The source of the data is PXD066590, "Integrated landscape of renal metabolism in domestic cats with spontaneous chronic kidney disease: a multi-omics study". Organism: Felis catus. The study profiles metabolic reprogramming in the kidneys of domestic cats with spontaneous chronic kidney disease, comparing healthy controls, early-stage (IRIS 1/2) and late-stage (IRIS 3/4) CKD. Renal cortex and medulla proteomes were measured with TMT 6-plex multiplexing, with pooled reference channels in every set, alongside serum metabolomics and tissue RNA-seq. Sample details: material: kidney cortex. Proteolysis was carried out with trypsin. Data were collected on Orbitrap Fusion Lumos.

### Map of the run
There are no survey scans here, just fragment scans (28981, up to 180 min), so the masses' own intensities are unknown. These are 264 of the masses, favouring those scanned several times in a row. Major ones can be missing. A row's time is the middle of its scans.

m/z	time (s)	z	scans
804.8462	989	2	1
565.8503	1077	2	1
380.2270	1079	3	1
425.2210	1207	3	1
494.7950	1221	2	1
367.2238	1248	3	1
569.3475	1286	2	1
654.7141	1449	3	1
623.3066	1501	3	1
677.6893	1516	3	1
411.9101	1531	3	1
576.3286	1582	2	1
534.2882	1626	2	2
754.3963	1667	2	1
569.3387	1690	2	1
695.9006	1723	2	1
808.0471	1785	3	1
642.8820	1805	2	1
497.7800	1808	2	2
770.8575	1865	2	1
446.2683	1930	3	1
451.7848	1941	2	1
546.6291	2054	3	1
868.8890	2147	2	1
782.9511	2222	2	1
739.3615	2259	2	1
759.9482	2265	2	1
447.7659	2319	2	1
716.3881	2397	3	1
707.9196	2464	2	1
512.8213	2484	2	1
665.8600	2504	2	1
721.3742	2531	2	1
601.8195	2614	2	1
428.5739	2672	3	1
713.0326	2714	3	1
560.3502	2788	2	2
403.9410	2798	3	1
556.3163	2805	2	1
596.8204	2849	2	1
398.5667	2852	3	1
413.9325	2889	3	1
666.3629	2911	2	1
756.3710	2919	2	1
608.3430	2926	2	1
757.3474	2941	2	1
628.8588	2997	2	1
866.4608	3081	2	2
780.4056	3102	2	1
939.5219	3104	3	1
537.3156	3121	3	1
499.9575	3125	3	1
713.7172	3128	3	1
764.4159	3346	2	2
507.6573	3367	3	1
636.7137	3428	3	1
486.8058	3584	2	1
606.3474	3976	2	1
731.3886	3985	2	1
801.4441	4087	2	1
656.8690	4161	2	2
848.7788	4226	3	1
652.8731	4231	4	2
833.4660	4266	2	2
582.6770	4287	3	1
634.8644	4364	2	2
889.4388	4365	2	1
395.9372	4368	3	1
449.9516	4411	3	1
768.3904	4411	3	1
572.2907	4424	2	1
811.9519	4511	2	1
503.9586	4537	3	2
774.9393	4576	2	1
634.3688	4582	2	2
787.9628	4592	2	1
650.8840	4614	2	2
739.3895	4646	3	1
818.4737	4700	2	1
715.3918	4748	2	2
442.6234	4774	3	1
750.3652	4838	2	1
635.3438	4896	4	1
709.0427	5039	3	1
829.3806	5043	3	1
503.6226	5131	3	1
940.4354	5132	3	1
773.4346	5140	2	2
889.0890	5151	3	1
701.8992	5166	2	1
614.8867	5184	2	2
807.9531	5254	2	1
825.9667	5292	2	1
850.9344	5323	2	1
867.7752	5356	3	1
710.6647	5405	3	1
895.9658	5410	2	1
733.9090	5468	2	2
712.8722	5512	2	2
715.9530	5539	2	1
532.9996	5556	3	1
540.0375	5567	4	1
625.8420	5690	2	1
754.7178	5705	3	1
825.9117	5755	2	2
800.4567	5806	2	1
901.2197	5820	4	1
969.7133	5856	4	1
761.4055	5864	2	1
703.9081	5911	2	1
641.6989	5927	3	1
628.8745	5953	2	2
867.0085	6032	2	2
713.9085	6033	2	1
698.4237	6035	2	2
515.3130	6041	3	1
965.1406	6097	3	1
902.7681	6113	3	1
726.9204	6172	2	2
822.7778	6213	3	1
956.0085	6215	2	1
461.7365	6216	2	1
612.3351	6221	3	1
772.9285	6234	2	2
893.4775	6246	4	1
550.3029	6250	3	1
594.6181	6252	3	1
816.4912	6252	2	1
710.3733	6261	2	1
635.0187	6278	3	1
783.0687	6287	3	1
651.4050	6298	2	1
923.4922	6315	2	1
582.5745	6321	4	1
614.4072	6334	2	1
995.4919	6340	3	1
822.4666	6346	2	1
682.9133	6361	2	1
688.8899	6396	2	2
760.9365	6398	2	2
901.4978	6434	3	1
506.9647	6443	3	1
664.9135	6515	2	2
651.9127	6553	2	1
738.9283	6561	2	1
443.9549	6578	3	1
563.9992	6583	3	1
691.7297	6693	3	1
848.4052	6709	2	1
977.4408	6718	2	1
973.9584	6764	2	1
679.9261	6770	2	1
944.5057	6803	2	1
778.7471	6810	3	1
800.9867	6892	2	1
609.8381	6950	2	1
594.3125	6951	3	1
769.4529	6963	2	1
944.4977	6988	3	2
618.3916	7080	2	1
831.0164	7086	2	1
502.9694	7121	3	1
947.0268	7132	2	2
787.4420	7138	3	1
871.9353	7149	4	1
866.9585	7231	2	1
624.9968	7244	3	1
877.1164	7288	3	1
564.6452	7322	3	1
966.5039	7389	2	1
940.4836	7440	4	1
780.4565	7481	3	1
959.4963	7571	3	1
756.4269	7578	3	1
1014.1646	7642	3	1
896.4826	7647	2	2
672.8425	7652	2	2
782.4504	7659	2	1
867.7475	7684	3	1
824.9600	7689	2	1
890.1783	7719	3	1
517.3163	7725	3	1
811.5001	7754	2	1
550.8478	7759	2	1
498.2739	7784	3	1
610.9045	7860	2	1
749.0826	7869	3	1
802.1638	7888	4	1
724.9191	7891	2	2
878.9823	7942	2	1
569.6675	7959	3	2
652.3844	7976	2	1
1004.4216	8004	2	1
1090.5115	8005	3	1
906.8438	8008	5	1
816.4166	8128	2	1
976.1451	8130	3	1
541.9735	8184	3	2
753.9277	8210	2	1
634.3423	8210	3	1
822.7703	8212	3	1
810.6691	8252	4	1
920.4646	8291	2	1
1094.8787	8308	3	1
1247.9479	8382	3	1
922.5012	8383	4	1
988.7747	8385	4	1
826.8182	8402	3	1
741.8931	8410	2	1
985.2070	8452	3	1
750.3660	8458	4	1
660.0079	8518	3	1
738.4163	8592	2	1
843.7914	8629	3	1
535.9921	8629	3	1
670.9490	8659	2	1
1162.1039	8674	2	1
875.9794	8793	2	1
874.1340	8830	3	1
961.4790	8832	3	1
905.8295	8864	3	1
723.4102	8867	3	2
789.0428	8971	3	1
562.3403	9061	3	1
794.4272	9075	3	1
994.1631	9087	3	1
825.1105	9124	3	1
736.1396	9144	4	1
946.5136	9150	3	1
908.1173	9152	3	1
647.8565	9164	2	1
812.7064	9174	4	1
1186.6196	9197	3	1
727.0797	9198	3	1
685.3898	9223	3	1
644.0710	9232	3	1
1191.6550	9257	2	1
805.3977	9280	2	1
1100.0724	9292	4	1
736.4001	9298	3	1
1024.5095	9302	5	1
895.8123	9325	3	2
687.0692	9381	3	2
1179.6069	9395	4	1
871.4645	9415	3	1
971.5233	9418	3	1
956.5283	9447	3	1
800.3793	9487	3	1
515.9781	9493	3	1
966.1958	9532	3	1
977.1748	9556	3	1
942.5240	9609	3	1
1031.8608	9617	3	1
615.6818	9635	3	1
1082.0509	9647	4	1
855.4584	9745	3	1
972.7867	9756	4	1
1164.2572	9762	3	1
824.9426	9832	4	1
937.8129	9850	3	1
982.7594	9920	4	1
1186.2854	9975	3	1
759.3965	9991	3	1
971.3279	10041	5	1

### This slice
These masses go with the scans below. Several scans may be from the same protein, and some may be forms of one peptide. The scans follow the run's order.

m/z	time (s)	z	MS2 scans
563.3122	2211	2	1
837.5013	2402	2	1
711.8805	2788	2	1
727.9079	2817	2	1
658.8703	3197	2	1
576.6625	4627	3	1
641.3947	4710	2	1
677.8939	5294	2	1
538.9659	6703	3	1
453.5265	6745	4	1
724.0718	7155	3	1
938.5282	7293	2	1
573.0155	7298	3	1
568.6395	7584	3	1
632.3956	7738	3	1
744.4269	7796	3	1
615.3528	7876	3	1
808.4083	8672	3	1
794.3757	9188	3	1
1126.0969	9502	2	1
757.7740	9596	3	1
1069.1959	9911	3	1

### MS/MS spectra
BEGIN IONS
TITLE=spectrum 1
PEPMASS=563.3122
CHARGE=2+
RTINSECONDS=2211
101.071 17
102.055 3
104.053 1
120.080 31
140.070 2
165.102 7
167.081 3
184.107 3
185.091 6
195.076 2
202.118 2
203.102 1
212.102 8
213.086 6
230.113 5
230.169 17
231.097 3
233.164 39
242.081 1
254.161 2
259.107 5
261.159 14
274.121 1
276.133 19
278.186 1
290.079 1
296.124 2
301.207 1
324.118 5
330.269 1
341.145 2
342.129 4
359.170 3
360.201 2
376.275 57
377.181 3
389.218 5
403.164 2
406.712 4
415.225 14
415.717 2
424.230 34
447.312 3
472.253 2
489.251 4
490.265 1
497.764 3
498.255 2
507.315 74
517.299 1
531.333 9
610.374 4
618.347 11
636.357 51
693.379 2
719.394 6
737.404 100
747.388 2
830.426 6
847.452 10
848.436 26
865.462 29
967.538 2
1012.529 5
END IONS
Assignments: 376.275 (y1 +K[+229.1629]); 507.315 (y2 +M); 636.357 (y3 +E); 737.404 (y4 +T); 865.462 (y5 +Q); 1012.529 (y6 +F); 261.159 (b2 +IF); 389.218 (b3 +Q); 490.265 (b4 +T); 618.347 (y3-H2O); 719.394 (y4-H2O); 360.201 (y4-H2O++); 847.452 (y5-H2O); 848.436 (y5-NH3); 424.230 (y5-H2O++); 497.764 (y6-H2O++); 498.255 (y6-NH3++); 472.253 (b4-H2O); 233.164 (a2); 202.118 (QT-CO internal); 203.102 (TE-CO internal); 212.102 (QT-H2O internal); 213.086 (TE-H2O internal); 230.113 (QT internal); 231.097 (TE internal); 276.133 (FQ internal); 359.170 (FQT-H2O internal); 377.181 (FQT internal); 101.071 (imm(Q)); 102.055 (imm(E)); 104.053 (imm(M)); 120.080 (imm(F)); 230.169 (intact tag)
Shortlist:
#1 IFQTEMK[+229.1629] (99%)
Source protein: Sulfotransferase (LOC101091113, A0ABI7XJ22)

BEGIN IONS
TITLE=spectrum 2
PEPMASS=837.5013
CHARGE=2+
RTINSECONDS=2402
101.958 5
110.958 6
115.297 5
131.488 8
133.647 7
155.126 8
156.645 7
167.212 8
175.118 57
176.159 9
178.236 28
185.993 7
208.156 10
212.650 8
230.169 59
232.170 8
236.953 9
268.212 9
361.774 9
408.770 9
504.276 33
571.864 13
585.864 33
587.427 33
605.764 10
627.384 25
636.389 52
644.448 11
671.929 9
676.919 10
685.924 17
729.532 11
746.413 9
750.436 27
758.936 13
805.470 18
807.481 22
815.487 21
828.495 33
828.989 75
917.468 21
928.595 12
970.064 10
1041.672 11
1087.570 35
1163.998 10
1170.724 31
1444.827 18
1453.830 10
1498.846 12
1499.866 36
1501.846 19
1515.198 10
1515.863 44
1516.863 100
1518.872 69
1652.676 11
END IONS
Assignments: 175.118 (y1 +R); 504.276 (y4 +TVE); 917.468 (y8); 1087.570 (y10 +GI); 587.427 (b1 +[+229.1629]-K[+229.1629]); 644.448 (b2 +G); 928.595 (b5 +IGN); 1041.672 (b6 +L); 1170.724 (b7 +E); 585.864 (b7++); 636.389 (b8++ +T); 685.924 (b9++ +V); 627.384 (b8-H2O++); 676.919 (b9-H2O++); 729.532 (a3); 828.495 (precursor-H2O++); 828.989 (precursor-NH3++); 230.169 (intact tag)
Shortlist:
#1 [+229.1629]-K[+229.1629]GIGNLETVER (99%)
Source protein: Sulfotransferase (LOC101091113, A0ABI7XJ22)

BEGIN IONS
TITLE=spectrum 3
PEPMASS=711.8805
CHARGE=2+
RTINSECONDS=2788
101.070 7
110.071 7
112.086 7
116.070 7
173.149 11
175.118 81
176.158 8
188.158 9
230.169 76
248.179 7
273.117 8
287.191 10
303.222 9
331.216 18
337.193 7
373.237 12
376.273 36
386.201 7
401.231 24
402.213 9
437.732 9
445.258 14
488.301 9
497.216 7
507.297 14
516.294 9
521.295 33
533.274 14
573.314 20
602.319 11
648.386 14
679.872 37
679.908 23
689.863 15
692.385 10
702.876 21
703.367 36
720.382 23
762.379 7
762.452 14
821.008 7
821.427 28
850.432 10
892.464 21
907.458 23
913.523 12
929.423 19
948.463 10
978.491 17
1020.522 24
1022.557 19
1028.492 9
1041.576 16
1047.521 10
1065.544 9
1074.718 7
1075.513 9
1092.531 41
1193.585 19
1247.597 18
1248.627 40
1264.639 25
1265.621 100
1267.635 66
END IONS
Assignments: 175.118 (y1 +R); 602.319 (y5); 703.367 (y6 +T); 850.432 (y7 +F); 907.458 (y8 +G); 978.491 (y9 +A); 1092.531 (y10 +N); 331.216 (b1 +[+229.1629]-T); 445.258 (b2 +N); 516.294 (b3 +A); 573.314 (b4 +G); 720.382 (b5 +F); 821.427 (b6 +T); 892.464 (b7 +A); 1020.522 (b8 +Q); 1248.627 (b10 +LD); 273.117 (y2-NH3); 386.201 (y3-NH3); 1075.513 (y10-NH3); 303.222 (a1); 488.301 (a3); 692.385 (a5); 101.070 (imm(Q)); 112.086 (imm(R-NH3)); 230.169 (intact tag)
Shortlist:
#1 [+229.1629]-TNAGFTAQLDR (99%)
Source protein: P-type domain-containing protein (MGAM, A0ABI7Z024)

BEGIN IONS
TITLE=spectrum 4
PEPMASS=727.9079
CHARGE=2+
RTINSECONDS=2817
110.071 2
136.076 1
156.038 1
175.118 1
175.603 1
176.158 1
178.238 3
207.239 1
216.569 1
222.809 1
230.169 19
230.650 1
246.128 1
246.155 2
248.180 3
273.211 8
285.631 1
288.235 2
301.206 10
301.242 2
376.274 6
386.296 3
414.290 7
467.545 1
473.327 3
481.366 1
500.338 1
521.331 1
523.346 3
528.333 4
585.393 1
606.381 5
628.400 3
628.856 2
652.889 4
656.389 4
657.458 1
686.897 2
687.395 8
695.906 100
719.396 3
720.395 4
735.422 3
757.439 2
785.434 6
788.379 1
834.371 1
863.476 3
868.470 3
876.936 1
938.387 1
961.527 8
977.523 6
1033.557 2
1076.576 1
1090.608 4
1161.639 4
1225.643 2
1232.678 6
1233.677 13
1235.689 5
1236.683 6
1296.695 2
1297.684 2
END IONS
Assignments: 376.274 (y1 +K[+229.1629]); 523.346 (y2 +F); 301.206 (b1 +[+229.1629]-A); 414.290 (b2 +I); 528.333 (b3 +N); 656.389 (b4 +Q); 785.434 (b5 +E); 606.381 (y3-CH4SO); 735.422 (y4-CH4SO); 863.476 (y5-CH4SO); 977.523 (y6-CH4SO); 1090.608 (y7-CH4SO); 868.470 (b6-CH4SO); 273.211 (a1); 386.296 (a2); 500.338 (a3); 628.400 (a4); 757.439 (a5); 695.906 (precursor-CH4SO++); 719.396 (precursor-NH3++); 230.169 (intact tag)
Shortlist:
#1 [+229.1629]-AINQEM[+15.9949]FK[+229.1629] (99%)
Source protein: Glycine N-acyltransferase-like protein (GLYAT, A0ABI7YFY7)

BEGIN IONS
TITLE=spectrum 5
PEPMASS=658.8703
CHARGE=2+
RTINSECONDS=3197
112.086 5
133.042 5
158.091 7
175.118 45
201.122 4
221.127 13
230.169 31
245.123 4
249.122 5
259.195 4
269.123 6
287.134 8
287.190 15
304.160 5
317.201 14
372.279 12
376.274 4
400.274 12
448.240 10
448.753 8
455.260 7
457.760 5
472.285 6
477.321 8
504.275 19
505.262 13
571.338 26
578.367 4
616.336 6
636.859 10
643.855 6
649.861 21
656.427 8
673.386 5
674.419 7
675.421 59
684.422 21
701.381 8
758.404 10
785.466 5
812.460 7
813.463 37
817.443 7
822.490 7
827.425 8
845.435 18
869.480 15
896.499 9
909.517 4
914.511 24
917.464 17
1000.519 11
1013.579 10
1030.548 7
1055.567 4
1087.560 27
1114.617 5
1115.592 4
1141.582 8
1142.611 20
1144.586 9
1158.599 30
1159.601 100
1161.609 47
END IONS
Compared with scan 2, this peptide measures about 357.26 Da lighter. The peaks in common include scan 2's y1, y4 and y8. Moved by the same mass: that scan's b2 to 287.190 (b1 here), b5 to 571.338 (b4 here), b6 to 684.422 (b5 here), b7 to 813.463 (b6 here).
Assignments: 175.118 (y1 +R); 304.160 (y2 +E); 504.275 (y4 +TV); 917.464 (y8); 1030.548 (y9 +I); 287.190 (b1 +[+229.1629]-G); 400.274 (b2 +I); 571.338 (b4 +GN); 684.422 (b5 +L); 813.463 (b6 +E); 914.511 (b7 +T); 1013.579 (b8 +V); 1142.611 (b9 +E); 158.091 (y1-NH3); 287.134 (y2-NH3); 896.499 (b7-H2O); 259.195 (a1); 372.279 (a2); 656.427 (a5); 785.466 (a6); 649.861 (precursor-H2O++); 112.086 (imm(R-NH3)); 230.169 (intact tag)
Shortlist:
#1 [+229.1629]-GIGNLETVER (99%)
Source protein: Sulfotransferase (LOC101091113, A0ABI7XJ22)

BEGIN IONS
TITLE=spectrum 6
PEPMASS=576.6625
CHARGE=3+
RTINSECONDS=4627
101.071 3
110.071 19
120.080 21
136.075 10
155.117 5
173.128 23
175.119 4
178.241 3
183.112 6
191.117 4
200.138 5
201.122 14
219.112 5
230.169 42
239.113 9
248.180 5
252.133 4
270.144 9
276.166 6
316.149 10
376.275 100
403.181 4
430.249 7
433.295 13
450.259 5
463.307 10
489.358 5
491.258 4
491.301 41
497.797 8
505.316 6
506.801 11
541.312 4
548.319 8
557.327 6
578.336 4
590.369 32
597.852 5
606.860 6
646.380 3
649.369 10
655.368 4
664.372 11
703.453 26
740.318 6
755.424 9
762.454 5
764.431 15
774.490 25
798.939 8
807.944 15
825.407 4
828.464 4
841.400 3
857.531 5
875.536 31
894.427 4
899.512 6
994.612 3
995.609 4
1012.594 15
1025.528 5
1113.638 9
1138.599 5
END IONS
Assignments: 376.275 (y1 +K[+229.1629]); 491.301 (y2 +D); 590.369 (y3 +V); 703.453 (y4 +L); 774.490 (y5 +A); 875.536 (y6 +T); 1012.594 (y7 +H); 506.801 (y7++); 1113.638 (y8 +T); 557.327 (y8++); 606.860 (y9++ +V); 664.372 (y10++ +D); 764.431 (y12++ +SL); 807.944 (y13++ +S); 201.122 (b2 +LS); 1025.528 (b10); 1138.599 (b11 +L); 857.531 (y6-H2O); 497.797 (y7-H2O++); 548.319 (y8-H2O++); 597.852 (y9-H2O++); 655.368 (y10-H2O++); 755.424 (y12-H2O++); 798.939 (y13-H2O++); 183.112 (b2-H2O); 270.144 (b3-H2O); 173.128 (a2); 239.113 (TH internal); 316.149 (SLD internal); 403.181 (SSLD internal); 110.071 (imm(H)); 230.169 (intact tag)
Shortlist:
#1 LSSLDVTHTALVDK[+229.1629] (99%)
Source protein: Glycine N-acyltransferase-like protein (GLYAT, A0ABI7YFY7)

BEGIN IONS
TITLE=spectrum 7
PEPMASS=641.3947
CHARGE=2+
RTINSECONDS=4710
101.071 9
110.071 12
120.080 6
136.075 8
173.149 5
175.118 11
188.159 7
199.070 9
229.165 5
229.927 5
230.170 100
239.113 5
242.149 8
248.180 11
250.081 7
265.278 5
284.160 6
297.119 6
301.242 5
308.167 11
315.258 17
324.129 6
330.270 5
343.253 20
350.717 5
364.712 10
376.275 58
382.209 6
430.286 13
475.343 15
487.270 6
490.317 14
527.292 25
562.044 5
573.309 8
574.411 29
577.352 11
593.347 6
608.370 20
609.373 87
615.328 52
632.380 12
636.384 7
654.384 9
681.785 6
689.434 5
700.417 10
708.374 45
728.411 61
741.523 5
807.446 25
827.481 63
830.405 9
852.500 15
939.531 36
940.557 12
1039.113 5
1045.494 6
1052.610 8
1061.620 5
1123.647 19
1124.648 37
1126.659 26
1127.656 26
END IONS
Assignments: 376.275 (y1 +K[+229.1629]); 475.343 (y2 +V); 574.411 (y3 +V); 689.434 (y4 +D); 852.500 (y5 +Y); 939.531 (y6 +S); 343.253 (b1 +[+229.1629]-I); 430.286 (b2 +S); 593.347 (b3 +Y); 708.374 (b4 +D); 807.446 (b5 +V); 315.258 (a1); 136.075 (imm(Y)); 230.170 (intact tag)
Shortlist:
#1 [+229.1629]-ISYDVVK[+229.1629] (99%)
Source protein: Coatomer subunit gamma (COPG2, A0ABI7WRT2)

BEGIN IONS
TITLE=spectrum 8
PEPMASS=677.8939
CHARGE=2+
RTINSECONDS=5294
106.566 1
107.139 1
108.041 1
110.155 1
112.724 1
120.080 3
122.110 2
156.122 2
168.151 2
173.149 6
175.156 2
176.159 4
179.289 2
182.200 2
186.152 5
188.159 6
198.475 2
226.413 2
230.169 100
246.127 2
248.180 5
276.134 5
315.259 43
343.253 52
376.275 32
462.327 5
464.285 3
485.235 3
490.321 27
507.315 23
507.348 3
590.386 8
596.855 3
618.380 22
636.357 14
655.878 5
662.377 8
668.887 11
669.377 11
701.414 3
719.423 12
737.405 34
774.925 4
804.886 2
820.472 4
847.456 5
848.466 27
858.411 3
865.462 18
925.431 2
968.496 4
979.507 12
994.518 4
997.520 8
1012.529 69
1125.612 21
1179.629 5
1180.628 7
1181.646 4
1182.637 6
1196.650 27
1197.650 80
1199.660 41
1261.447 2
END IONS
Relative to scan 1, the neutral mass is about 229.16 Da heavier. Recurring here: that scan's y1, y2, y3, y4, y5 and y6. Shifted by that mass: scan 1's b2 to 490.321, b3 to 618.380, b4 to 719.423.
Assignments: 376.275 (y1 +K[+229.1629]); 507.315 (y2 +M); 636.357 (y3 +E); 737.405 (y4 +T); 865.462 (y5 +Q); 1012.529 (y6 +F); 343.253 (b1 +[+229.1629]-I); 490.321 (b2 +F); 618.380 (b3 +Q); 719.423 (b4 +T); 848.466 (b5 +E); 979.507 (b6 +M); 847.456 (y5-H2O); 994.518 (y6-H2O); 701.414 (b4-H2O); 315.259 (a1); 462.327 (a2); 590.386 (a3); 820.472 (a5); 668.887 (precursor-H2O++); 669.377 (precursor-NH3++); 276.134 (FQ internal); 120.080 (imm(F)); 230.169 (intact tag)
Shortlist:
#1 [+229.1629]-IFQTEMK[+229.1629] (99%)
Source protein: Sulfotransferase (LOC101091113, A0ABI7XJ22)

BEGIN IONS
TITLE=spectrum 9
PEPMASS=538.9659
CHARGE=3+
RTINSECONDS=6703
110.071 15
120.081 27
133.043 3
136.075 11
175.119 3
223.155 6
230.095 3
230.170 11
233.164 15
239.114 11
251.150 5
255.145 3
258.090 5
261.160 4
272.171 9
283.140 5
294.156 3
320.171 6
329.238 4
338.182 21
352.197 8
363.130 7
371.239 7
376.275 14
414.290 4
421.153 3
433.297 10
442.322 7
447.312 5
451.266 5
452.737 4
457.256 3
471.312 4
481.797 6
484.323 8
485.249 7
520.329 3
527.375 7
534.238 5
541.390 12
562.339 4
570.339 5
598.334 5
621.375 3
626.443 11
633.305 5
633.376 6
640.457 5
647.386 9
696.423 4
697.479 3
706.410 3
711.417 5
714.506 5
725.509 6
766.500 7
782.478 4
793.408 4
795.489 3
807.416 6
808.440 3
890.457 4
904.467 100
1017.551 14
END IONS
Assignments: 175.119 (y1 +R); 272.171 (y2 +P); 371.239 (y3 +V); 484.323 (y4 +L); 647.386 (y5 +Y); 807.416 (y6 +C[+57.0215]); 904.467 (y7 +P); 452.737 (y7++); 1017.551 (y8 +I); 261.160 (b2 +LF); 598.334 (b5 +VTH); 711.417 (b6 +I); 255.145 (y2-NH3); 233.164 (a2); 570.339 (a5); 223.155 (HI-CO internal); 230.095 (PC[+57.0215]-CO internal); 239.114 (TH internal); 251.150 (HI internal); 258.090 (PC[+57.0215] internal); 320.171 (VTH-H2O internal); 338.182 (VTH internal); 352.197 (THI internal); 421.153 (PC[+57.0215]Y internal); 451.266 (VTHI internal); 485.249 (FVTH internal); 534.238 (IPC[+57.0215]Y internal); 633.305 (PC[+57.0215]YLV internal); 110.071 (imm(H)); 120.081 (imm(F)); 133.043 (imm(C(cam))); 136.075 (imm(Y))
Shortlist:
#1 LFVTHIPC[+57.0215]YLVPR (99%)
Source protein: Sulfotransferase (LOC101091113, A0ABI7XJ22)

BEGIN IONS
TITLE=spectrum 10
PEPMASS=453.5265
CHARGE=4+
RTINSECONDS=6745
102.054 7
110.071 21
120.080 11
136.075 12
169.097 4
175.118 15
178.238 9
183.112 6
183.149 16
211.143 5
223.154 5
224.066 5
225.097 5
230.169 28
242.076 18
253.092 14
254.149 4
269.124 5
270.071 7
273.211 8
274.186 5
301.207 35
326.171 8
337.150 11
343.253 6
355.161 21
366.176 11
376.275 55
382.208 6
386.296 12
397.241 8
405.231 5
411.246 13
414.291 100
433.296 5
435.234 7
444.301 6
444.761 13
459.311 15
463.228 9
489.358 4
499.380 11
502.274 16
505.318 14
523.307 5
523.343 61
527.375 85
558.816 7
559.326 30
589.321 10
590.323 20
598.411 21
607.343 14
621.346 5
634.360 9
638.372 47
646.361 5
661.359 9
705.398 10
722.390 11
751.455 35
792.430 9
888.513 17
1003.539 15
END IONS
Assignments: 175.118 (y1 +R); 274.186 (y2 +V); 411.246 (y3 +H); 638.372 (y5 +NL); 751.455 (y6 +I); 888.513 (y7 +H); 444.761 (y7++); 1003.539 (y8 +D); 502.274 (y8++); 558.816 (y9++ +L); 607.343 (y10++ +P); 405.231 (y10+++); 301.207 (b1 +[+229.1629]-A); 414.291 (b2 +L); 527.375 (b3 +L); 598.411 (b4 +A); 621.346 (y5-NH3); 273.211 (a1); 386.296 (a2); 499.380 (a3); 169.097 (AP internal); 183.149 (PL-CO internal); 211.143 (PL internal); 225.097 (DH-CO internal); 253.092 (DH internal); 326.171 (PLD internal); 366.176 (LDH internal); 463.228 (PLDH internal); 110.071 (imm(H)); 230.169 (intact tag)
Shortlist:
#1 [+229.1629]-ALLAPLDHINLHVR (99%)
Source protein: P-type domain-containing protein (MGAM, A0ABI7Z024)

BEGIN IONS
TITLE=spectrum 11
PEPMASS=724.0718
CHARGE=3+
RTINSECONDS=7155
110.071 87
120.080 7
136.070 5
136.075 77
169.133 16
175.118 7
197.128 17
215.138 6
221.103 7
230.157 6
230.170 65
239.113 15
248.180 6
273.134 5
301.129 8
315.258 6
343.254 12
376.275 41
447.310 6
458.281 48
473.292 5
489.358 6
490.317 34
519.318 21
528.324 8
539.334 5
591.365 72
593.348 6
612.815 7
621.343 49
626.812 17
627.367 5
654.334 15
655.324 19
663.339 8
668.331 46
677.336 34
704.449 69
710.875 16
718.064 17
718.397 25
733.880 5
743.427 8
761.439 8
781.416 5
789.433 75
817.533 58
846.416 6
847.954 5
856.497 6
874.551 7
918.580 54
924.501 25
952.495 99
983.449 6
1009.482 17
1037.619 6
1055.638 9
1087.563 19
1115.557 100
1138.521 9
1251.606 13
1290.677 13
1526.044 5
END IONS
Assignments: 376.275 (y1 +K[+229.1629]); 490.317 (y2 +N); 591.365 (y3 +T); 704.449 (y4 +I); 817.533 (y5 +L); 918.580 (y6 +T); 1055.638 (y7 +H); 528.324 (y7++); 343.254 (b1 +[+229.1629]-L); 458.281 (b2 +D); 621.343 (b3 +Y); 718.397 (b4 +P); 789.433 (b5 +A); 952.495 (b6 +Y); 1115.557 (b7 +Y); 626.812 (b8++ +H); 677.336 (b9++ +T); 733.880 (b10++ +L); 473.292 (y2-NH3); 1037.619 (y7-H2O); 519.318 (y7-H2O++); 847.954 (y12-H2O++); 668.331 (b9-H2O++); 781.416 (b11-H2O++); 315.258 (a1); 593.348 (a3); 761.439 (a5); 924.501 (a6); 1087.563 (a7); 718.064 (precursor-H2O+++); 197.128 (TL-H2O internal); 215.138 (TL internal); 221.103 (HT-H2O internal); 239.113 (HT internal); 273.134 (YH-CO internal); 301.129 (YH internal); 110.071 (imm(H)); 136.075 (imm(Y)); 230.170 (intact tag)
Shortlist:
#1 [+229.1629]-LDYPAYYHTLITNK[+229.1629] (99%)
Source protein: Glycine N-acyltransferase-like protein (GLYAT, A0ABI7YFY7)

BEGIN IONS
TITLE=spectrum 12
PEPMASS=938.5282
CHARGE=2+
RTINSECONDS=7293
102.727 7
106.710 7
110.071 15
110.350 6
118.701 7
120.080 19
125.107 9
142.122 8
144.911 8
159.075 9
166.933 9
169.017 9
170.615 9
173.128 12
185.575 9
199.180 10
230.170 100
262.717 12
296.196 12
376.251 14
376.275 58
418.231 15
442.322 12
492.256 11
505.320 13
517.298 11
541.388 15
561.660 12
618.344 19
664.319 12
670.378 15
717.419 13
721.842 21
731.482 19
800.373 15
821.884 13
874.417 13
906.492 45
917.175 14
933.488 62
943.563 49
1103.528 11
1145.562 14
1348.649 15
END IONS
Assignments: 376.275 (y1 +K[+229.1629]); 505.320 (y2 +E); 731.482 (y4 +LI); 943.563 (y6 +PD); 418.231 (b2 +[+229.1629]-GM); 517.298 (b3 +V); 618.344 (b4 +T); 717.419 (b5 +V); 933.488 (b7 +TD); 1145.562 (b9 +PD); 230.170 (intact tag)
Shortlist:
#1 [+229.1629]-GMVTVTDPDLIEK[+229.1629] (99%)
Source protein: Ubiquitin-activating enzyme E1 C-terminal domain-containing protein (UBA6, A0ABI7XLC8)

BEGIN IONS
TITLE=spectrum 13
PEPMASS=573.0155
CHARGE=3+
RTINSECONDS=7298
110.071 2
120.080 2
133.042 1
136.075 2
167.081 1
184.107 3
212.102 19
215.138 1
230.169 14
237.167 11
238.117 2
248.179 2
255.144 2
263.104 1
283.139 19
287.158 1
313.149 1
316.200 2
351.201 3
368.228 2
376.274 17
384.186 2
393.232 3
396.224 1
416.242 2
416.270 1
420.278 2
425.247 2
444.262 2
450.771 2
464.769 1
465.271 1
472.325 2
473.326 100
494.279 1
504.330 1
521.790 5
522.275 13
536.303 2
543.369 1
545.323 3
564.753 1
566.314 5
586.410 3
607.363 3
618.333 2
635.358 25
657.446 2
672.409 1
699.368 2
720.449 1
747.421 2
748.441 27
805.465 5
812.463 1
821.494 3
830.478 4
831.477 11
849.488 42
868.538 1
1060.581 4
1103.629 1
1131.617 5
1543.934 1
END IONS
Assignments: 376.274 (y1 +K[+229.1629]); 473.326 (y2 +P); 237.167 (y2++); 586.410 (y3 +I); 657.446 (y4 +A); 868.538 (y6 +PN); 393.232 (b1 +[+229.1629]-Y); 522.275 (b2 +E); 635.358 (b3 +I); 748.441 (b4 +L); 849.488 (b5 +T); 1060.581 (b7 +PN); 1131.617 (b8 +A); 831.477 (b5-H2O); 494.279 (a2); 607.363 (a3); 720.449 (a4); 821.494 (a5); 1103.629 (a8); 184.107 (PN-CO internal); 212.102 (PN internal); 215.138 (LT internal); 283.139 (PNA internal); 313.149 (TPN internal); 384.186 (TPNA internal); 396.224 (PNAI internal); 136.075 (imm(Y)); 230.169 (intact tag)
Shortlist:
#1 [+229.1629]-YEILTPNAIPK[+229.1629] (99%)
Source protein: Myosin heavy chain 10 (MYH10, A0ABI7YZ31)

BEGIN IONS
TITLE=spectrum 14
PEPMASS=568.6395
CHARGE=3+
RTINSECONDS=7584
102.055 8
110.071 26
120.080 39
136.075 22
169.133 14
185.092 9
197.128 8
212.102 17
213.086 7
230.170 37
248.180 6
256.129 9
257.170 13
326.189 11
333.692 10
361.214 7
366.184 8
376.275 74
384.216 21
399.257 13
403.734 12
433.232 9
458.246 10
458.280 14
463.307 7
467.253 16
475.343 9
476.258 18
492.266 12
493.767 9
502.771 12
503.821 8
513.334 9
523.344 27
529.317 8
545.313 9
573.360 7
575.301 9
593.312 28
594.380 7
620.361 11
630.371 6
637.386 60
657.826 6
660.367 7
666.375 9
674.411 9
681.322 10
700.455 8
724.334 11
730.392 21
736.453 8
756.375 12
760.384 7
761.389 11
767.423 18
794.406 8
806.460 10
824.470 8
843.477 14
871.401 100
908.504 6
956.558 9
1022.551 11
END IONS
Assignments: 376.275 (y1 +K[+229.1629]); 523.344 (y2 +F); 637.386 (y3 +N); 736.453 (y4 +V); 492.266 (b2 +[+229.1629]-DF); 593.312 (b3 +T); 756.375 (b4 +Y); 871.401 (b5 +D); 620.361 (y3-NH3); 575.301 (b3-H2O); 169.133 (PV-CO internal); 185.092 (DP-CO internal); 197.128 (PV internal); 213.086 (DP internal); 120.080 (imm(F)); 136.075 (imm(Y)); 230.170 (intact tag)
Shortlist:
#1 [+229.1629]-DFTYDPVNFK[+229.1629] (99%)
Source protein: P-type domain-containing protein (MGAM, A0ABI7Z024)

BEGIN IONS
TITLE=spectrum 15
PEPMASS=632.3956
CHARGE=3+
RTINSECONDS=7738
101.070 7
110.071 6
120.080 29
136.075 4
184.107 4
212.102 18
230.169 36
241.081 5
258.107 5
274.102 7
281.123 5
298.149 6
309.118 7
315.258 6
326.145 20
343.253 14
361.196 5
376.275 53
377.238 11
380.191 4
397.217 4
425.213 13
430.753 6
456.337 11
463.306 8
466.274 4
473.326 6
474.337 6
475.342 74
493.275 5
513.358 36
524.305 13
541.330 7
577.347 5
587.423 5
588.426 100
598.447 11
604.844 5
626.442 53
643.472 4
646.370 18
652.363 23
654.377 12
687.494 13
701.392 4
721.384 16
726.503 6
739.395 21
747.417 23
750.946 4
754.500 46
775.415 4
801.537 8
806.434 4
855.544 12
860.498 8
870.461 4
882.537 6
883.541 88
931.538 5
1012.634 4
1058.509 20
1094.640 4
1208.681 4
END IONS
Assignments: 376.275 (y1 +K[+229.1629]); 475.342 (y2 +V); 588.426 (y3 +I); 687.494 (y4 +V); 801.537 (y5 +N); 1012.634 (y7 +PN); 343.253 (b1 +[+229.1629]-I); 456.337 (b2 +L); 513.358 (b3 +G); 626.442 (b4 +I); 754.500 (b5 +Q); 883.541 (b6 +E); 1094.640 (b8 +PN); 1208.681 (b9 +N); 315.258 (a1); 598.447 (a4); 726.503 (a5); 855.544 (a6); 184.107 (PN-CO internal); 212.102 (PN internal); 258.107 (QE internal); 326.145 (PNN internal); 425.213 (PNNV internal); 101.070 (imm(Q)); 230.169 (intact tag)
Shortlist:
#1 [+229.1629]-ILGIQEPNNVIVK[+229.1629] (99%)
Source protein: P-type domain-containing protein (MGAM, A0ABI7Z024)

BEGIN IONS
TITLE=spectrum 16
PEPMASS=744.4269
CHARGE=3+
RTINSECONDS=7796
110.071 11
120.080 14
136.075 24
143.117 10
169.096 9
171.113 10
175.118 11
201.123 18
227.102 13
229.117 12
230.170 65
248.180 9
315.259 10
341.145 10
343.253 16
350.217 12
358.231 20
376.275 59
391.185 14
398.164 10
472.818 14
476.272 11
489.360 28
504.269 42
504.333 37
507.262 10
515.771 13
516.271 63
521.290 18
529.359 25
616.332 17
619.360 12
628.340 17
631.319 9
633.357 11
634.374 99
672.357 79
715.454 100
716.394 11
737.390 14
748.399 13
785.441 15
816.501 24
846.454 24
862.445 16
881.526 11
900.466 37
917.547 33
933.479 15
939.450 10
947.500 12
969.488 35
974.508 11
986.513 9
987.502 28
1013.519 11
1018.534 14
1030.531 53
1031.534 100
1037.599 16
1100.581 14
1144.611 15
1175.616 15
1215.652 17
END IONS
Assignments: 376.275 (y1 +K[+229.1629]); 489.360 (y2 +L); 715.454 (y4 +PE); 358.231 (y4++); 816.501 (y5 +T); 917.547 (y6 +T); 521.290 (b3 +[+229.1629]-YGA); 634.374 (b4 +L); 846.454 (b6 +PD); 974.508 (b7 +Q); 1031.534 (b8 +G); 1144.611 (b9 +I); 1215.652 (b10 +A); 1013.519 (b8-H2O); 341.145 (PDQ internal); 398.164 (PDQG internal); 136.075 (imm(Y)); 230.170 (intact tag)
Shortlist:
#1 [+229.1629]-YGALPDQGIAVTTPELK[+229.1629] (99%)
Source protein: Immunoglobulin binding protein 1 (IGBP1, A0ABI7WS24)

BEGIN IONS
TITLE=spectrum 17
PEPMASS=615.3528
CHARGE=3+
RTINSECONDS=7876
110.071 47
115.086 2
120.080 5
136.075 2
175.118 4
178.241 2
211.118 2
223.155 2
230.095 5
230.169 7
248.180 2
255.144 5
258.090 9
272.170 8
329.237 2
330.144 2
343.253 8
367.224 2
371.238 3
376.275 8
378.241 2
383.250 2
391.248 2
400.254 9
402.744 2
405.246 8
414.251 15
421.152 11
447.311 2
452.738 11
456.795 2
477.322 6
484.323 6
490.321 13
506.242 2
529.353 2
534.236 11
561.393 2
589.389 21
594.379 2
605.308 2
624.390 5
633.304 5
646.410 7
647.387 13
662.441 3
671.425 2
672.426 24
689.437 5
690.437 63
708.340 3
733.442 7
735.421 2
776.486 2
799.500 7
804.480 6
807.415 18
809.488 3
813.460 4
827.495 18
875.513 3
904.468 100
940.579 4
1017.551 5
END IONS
Compared with scan 9, this peptide measures about 229.16 Da heavier. Recurring here: scan 9's y2, y3, y4, y5, y6, y7, y7++ and y8. Shifted by that mass: that scan's b2 to 490.321, b5 to 827.495, b6 to 940.579.
Assignments: 175.118 (y1 +R); 272.170 (y2 +P); 371.238 (y3 +V); 484.323 (y4 +L); 647.387 (y5 +Y); 807.415 (y6 +C[+57.0215]); 904.468 (y7 +P); 452.738 (y7++); 1017.551 (y8 +I); 343.253 (b1 +[+229.1629]-L); 490.321 (b2 +F); 589.389 (b3 +V); 690.437 (b4 +T); 827.495 (b5 +H); 414.251 (b5++); 940.579 (b6 +I); 255.144 (y2-NH3); 672.426 (b4-H2O); 809.488 (b5-H2O); 405.246 (b5-H2O++); 561.393 (a3); 662.441 (a4); 799.500 (a5); 230.095 (PC[+57.0215]-CO internal); 258.090 (PC[+57.0215] internal); 421.152 (PC[+57.0215]Y internal); 534.236 (IPC[+57.0215]Y internal); 633.304 (PC[+57.0215]YLV internal); 110.071 (imm(H)); 120.080 (imm(F)); 136.075 (imm(Y)); 230.169 (intact tag)
Shortlist:
#1 [+229.1629]-LFVTHIPC[+57.0215]YLVPR (99%)
Source protein: Sulfotransferase (LOC101091113, A0ABI7XJ22)

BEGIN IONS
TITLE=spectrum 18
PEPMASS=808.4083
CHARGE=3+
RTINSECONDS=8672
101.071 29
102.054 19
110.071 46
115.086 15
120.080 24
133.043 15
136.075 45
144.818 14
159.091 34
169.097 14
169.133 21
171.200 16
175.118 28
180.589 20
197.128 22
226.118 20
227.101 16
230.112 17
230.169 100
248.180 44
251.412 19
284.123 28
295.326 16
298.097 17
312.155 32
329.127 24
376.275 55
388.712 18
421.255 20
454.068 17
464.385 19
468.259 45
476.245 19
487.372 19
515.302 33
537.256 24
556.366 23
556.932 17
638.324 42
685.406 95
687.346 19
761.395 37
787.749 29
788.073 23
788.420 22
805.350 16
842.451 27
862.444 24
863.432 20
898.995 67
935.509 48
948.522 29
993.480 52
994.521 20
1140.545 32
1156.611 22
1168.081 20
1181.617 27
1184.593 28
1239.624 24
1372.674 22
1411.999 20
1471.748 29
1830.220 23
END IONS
Assignments: 175.118 (y1 +R); 421.255 (y3 +FV); 761.395 (y6 +PQD); 862.444 (y7 +T); 993.480 (y8 +M); 1140.545 (y9 +F); 1239.624 (y10 +V); 556.366 (b3 +[+229.1629]-VIN); 685.406 (b4 +E); 1184.593 (b9); 284.123 (EPG internal); 101.071 (imm(Q)); 102.054 (imm(E)); 120.080 (imm(F)); 230.169 (intact tag)
Shortlist:
#1 [+229.1629]-VINEPGESEVFMTPQDFVR (99%)
Source protein: Calcium uptake protein 1, mitochondrial (MICU1, A0ABI7YG25)

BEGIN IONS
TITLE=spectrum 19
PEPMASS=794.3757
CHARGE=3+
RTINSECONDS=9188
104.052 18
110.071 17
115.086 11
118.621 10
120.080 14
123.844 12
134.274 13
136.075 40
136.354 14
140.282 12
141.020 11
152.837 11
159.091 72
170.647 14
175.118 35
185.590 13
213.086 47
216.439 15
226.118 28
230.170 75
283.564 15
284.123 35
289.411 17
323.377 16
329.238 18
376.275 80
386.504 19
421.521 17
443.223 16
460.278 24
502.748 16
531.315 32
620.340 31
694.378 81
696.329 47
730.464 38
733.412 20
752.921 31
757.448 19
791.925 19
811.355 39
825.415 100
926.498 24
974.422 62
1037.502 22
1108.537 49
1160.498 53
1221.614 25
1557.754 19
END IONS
Assignments: 175.118 (y1 +R); 696.329 (y6); 811.355 (y7 +D); 974.422 (y8 +Y); 1160.498 (y9 +W); 329.238 (b1 +[+229.1629]-V); 460.278 (b2 +M); 531.315 (b3 +A); 694.378 (b4 +Y); 825.415 (b5 +M); 1037.502 (b7 +PD); 1108.537 (b8 +A); 1221.614 (b9 +I); 213.086 (PD internal); 284.123 (PDA internal); 104.052 (imm(M)); 136.075 (imm(Y)); 159.091 (imm(W)); 230.170 (intact tag)
Shortlist:
#1 [+229.1629]-VMAYMPDAIWYDYETGAR (99%)
Source protein: P-type domain-containing protein (MGAM, A0ABI7Z024)

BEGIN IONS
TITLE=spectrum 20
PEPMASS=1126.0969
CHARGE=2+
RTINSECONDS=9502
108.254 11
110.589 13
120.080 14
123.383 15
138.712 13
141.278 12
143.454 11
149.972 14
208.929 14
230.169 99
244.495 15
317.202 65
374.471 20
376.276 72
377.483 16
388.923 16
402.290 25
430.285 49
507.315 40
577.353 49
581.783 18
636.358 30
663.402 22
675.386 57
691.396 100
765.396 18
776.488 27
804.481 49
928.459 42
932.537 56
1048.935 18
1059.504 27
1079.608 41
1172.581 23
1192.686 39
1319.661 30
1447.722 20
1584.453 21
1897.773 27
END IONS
Assignments: 376.276 (y1 +K[+229.1629]); 507.315 (y2 +M); 636.358 (y3 +E); 765.396 (y4 +E); 928.459 (y5 +Y); 1059.504 (y6 +M); 1172.581 (y7 +L); 1319.661 (y8 +F); 1447.722 (y9 +Q); 317.202 (b1 +[+229.1629]-S); 430.285 (b2 +L); 577.353 (b3 +F); 691.396 (b4 +N); 804.481 (b5 +I); 932.537 (b6 +Q); 1079.608 (b7 +F); 1192.686 (b8 +L); 402.290 (a2); 663.402 (a4); 776.488 (a5); 120.080 (imm(F)); 230.169 (intact tag)
Shortlist:
#1 [+229.1629]-SLFNIQFLMYEEMK[+229.1629] (99%)
Source protein: Sulfotransferase (LOC101091113, A0ABI7XJ22)

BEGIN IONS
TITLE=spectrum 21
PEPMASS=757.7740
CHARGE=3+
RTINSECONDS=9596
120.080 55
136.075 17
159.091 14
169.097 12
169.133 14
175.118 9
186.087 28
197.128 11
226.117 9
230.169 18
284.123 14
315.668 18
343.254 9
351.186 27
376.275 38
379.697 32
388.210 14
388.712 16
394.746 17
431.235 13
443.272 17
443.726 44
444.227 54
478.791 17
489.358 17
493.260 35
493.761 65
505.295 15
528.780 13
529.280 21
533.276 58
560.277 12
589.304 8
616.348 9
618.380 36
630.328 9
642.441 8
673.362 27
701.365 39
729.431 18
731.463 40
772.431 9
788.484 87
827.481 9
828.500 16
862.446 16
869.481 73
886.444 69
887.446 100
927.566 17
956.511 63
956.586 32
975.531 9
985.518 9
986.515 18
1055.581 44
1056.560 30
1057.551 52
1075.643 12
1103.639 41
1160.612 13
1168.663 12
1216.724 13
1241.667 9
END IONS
Assignments: 175.118 (y1 +R); 431.235 (y4 +ANA); 560.277 (y5 +E); 673.362 (y6 +L); 772.431 (y7 +V); 869.481 (y8 +P); 956.511 (y9 +S); 1055.581 (y10 +V); 1168.663 (y11 +L); 505.295 (b2 +[+229.1629]-QF); 618.380 (b3 +L); 731.463 (b4 +L); 788.484 (b5 +G); 1103.639 (b8 +PAF); 1216.724 (b9 +L); 1075.643 (a8); 226.117 (GPA internal); 120.080 (imm(F)); 230.169 (intact tag)
Shortlist:
#1 [+229.1629]-QFLLGPAFLVSPVLEANAR (99%)
Source protein: P-type domain-containing protein (MGAM, A0ABI7Z024)

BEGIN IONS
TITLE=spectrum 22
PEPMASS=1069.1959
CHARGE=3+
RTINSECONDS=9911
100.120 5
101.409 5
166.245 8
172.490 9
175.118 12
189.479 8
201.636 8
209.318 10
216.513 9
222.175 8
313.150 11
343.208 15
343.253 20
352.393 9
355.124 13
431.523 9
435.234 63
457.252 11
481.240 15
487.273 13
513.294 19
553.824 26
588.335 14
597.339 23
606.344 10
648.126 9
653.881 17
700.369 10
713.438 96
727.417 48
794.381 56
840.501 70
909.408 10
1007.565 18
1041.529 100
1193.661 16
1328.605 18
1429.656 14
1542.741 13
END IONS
Assignments: 175.118 (y1 +R); 435.234 (y3 +PY); 794.381 (y6 +PFD); 909.408 (y7 +D); 343.253 (b1 +[+229.1629]-L); 727.417 (b5); 840.501 (b6 +L)
Shortlist:
#1 [+229.1629]-LPDTALPTMQN[+0.9840]GAAVTDLAWDPFDPYR (85%)
Source protein: Coronin (LOC101093982, A0ABI7WHQ9)

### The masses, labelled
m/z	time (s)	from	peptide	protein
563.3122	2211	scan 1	IFQTEMK[+229.1629]	Sulfotransferase (A0ABI7XJ22)
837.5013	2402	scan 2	[+229.1629]-K[+229.1629]GIGNLETVER	Sulfotransferase (A0ABI7XJ22)
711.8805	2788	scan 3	[+229.1629]-TNAGFTAQLDR	MGAM
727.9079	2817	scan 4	[+229.1629]-AINQEM[+15.9949]FK[+229.1629]	GLYAT
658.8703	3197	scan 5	[+229.1629]-GIGNLETVER	Sulfotransferase (A0ABI7XJ22)
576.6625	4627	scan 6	LSSLDVTHTALVDK[+229.1629]	GLYAT
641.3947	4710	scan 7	[+229.1629]-ISYDVVK[+229.1629]	COPG2
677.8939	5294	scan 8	[+229.1629]-IFQTEMK[+229.1629]	Sulfotransferase (A0ABI7XJ22)
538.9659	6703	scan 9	LFVTHIPC[+57.0215]YLVPR	Sulfotransferase (A0ABI7XJ22)
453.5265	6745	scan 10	[+229.1629]-ALLAPLDHINLHVR	MGAM
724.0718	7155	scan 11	[+229.1629]-LDYPAYYHTLITNK[+229.1629]	GLYAT
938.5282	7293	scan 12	[+229.1629]-GMVTVTDPDLIEK[+229.1629]	UBA6
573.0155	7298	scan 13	[+229.1629]-YEILTPNAIPK[+229.1629]	MYH10
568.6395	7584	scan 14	[+229.1629]-DFTYDPVNFK[+229.1629]	MGAM
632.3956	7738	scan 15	[+229.1629]-ILGIQEPNNVIVK[+229.1629]	MGAM
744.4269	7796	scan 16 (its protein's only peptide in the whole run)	[+229.1629]-YGALPDQGIAVTTPELK[+229.1629]	IGBP1 (rests on one peptide)
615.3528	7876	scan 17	[+229.1629]-LFVTHIPC[+57.0215]YLVPR	Sulfotransferase (A0ABI7XJ22)
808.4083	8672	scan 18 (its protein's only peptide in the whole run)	[+229.1629]-VINEPGESEVFMTPQDFVR	MICU1 (rests on one peptide)
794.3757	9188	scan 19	[+229.1629]-VMAYMPDAIWYDYETGAR	MGAM
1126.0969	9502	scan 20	[+229.1629]-SLFNIQFLMYEEMK[+229.1629]	Sulfotransferase (A0ABI7XJ22)
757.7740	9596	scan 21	[+229.1629]-QFLLGPAFLVSPVLEANAR	MGAM
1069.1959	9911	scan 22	[+229.1629]-LPDTALPTMQN[+0.9840]GAAVTDLAWDPFDPYR	Coronin (A0ABI7WHQ9)

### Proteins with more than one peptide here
- Scans 1, 2, 5, 8, 9, 17 and 20: 5 peptides of Sulfotransferase (LOC101091113, A0ABI7XJ22). These scans cover residues 83-93, 114-126, 193-206 and 289-295 of its 308 residues.
- Scans 3, 10, 14, 15, 19 and 21: 6 peptides of P-type domain-containing protein (MGAM, A0ABI7Z024). These scans cover residues 112-122, 387-396, 742-759, 869-881, 1618-1636 and 1664-1677 of its 1824 residues.
- Scans 4, 6 and 11: 3 peptides of Glycine N-acyltransferase-like protein (GLYAT, A0ABI7YFY7). These scans cover residues 161-182 and 256-269 of its 295 residues.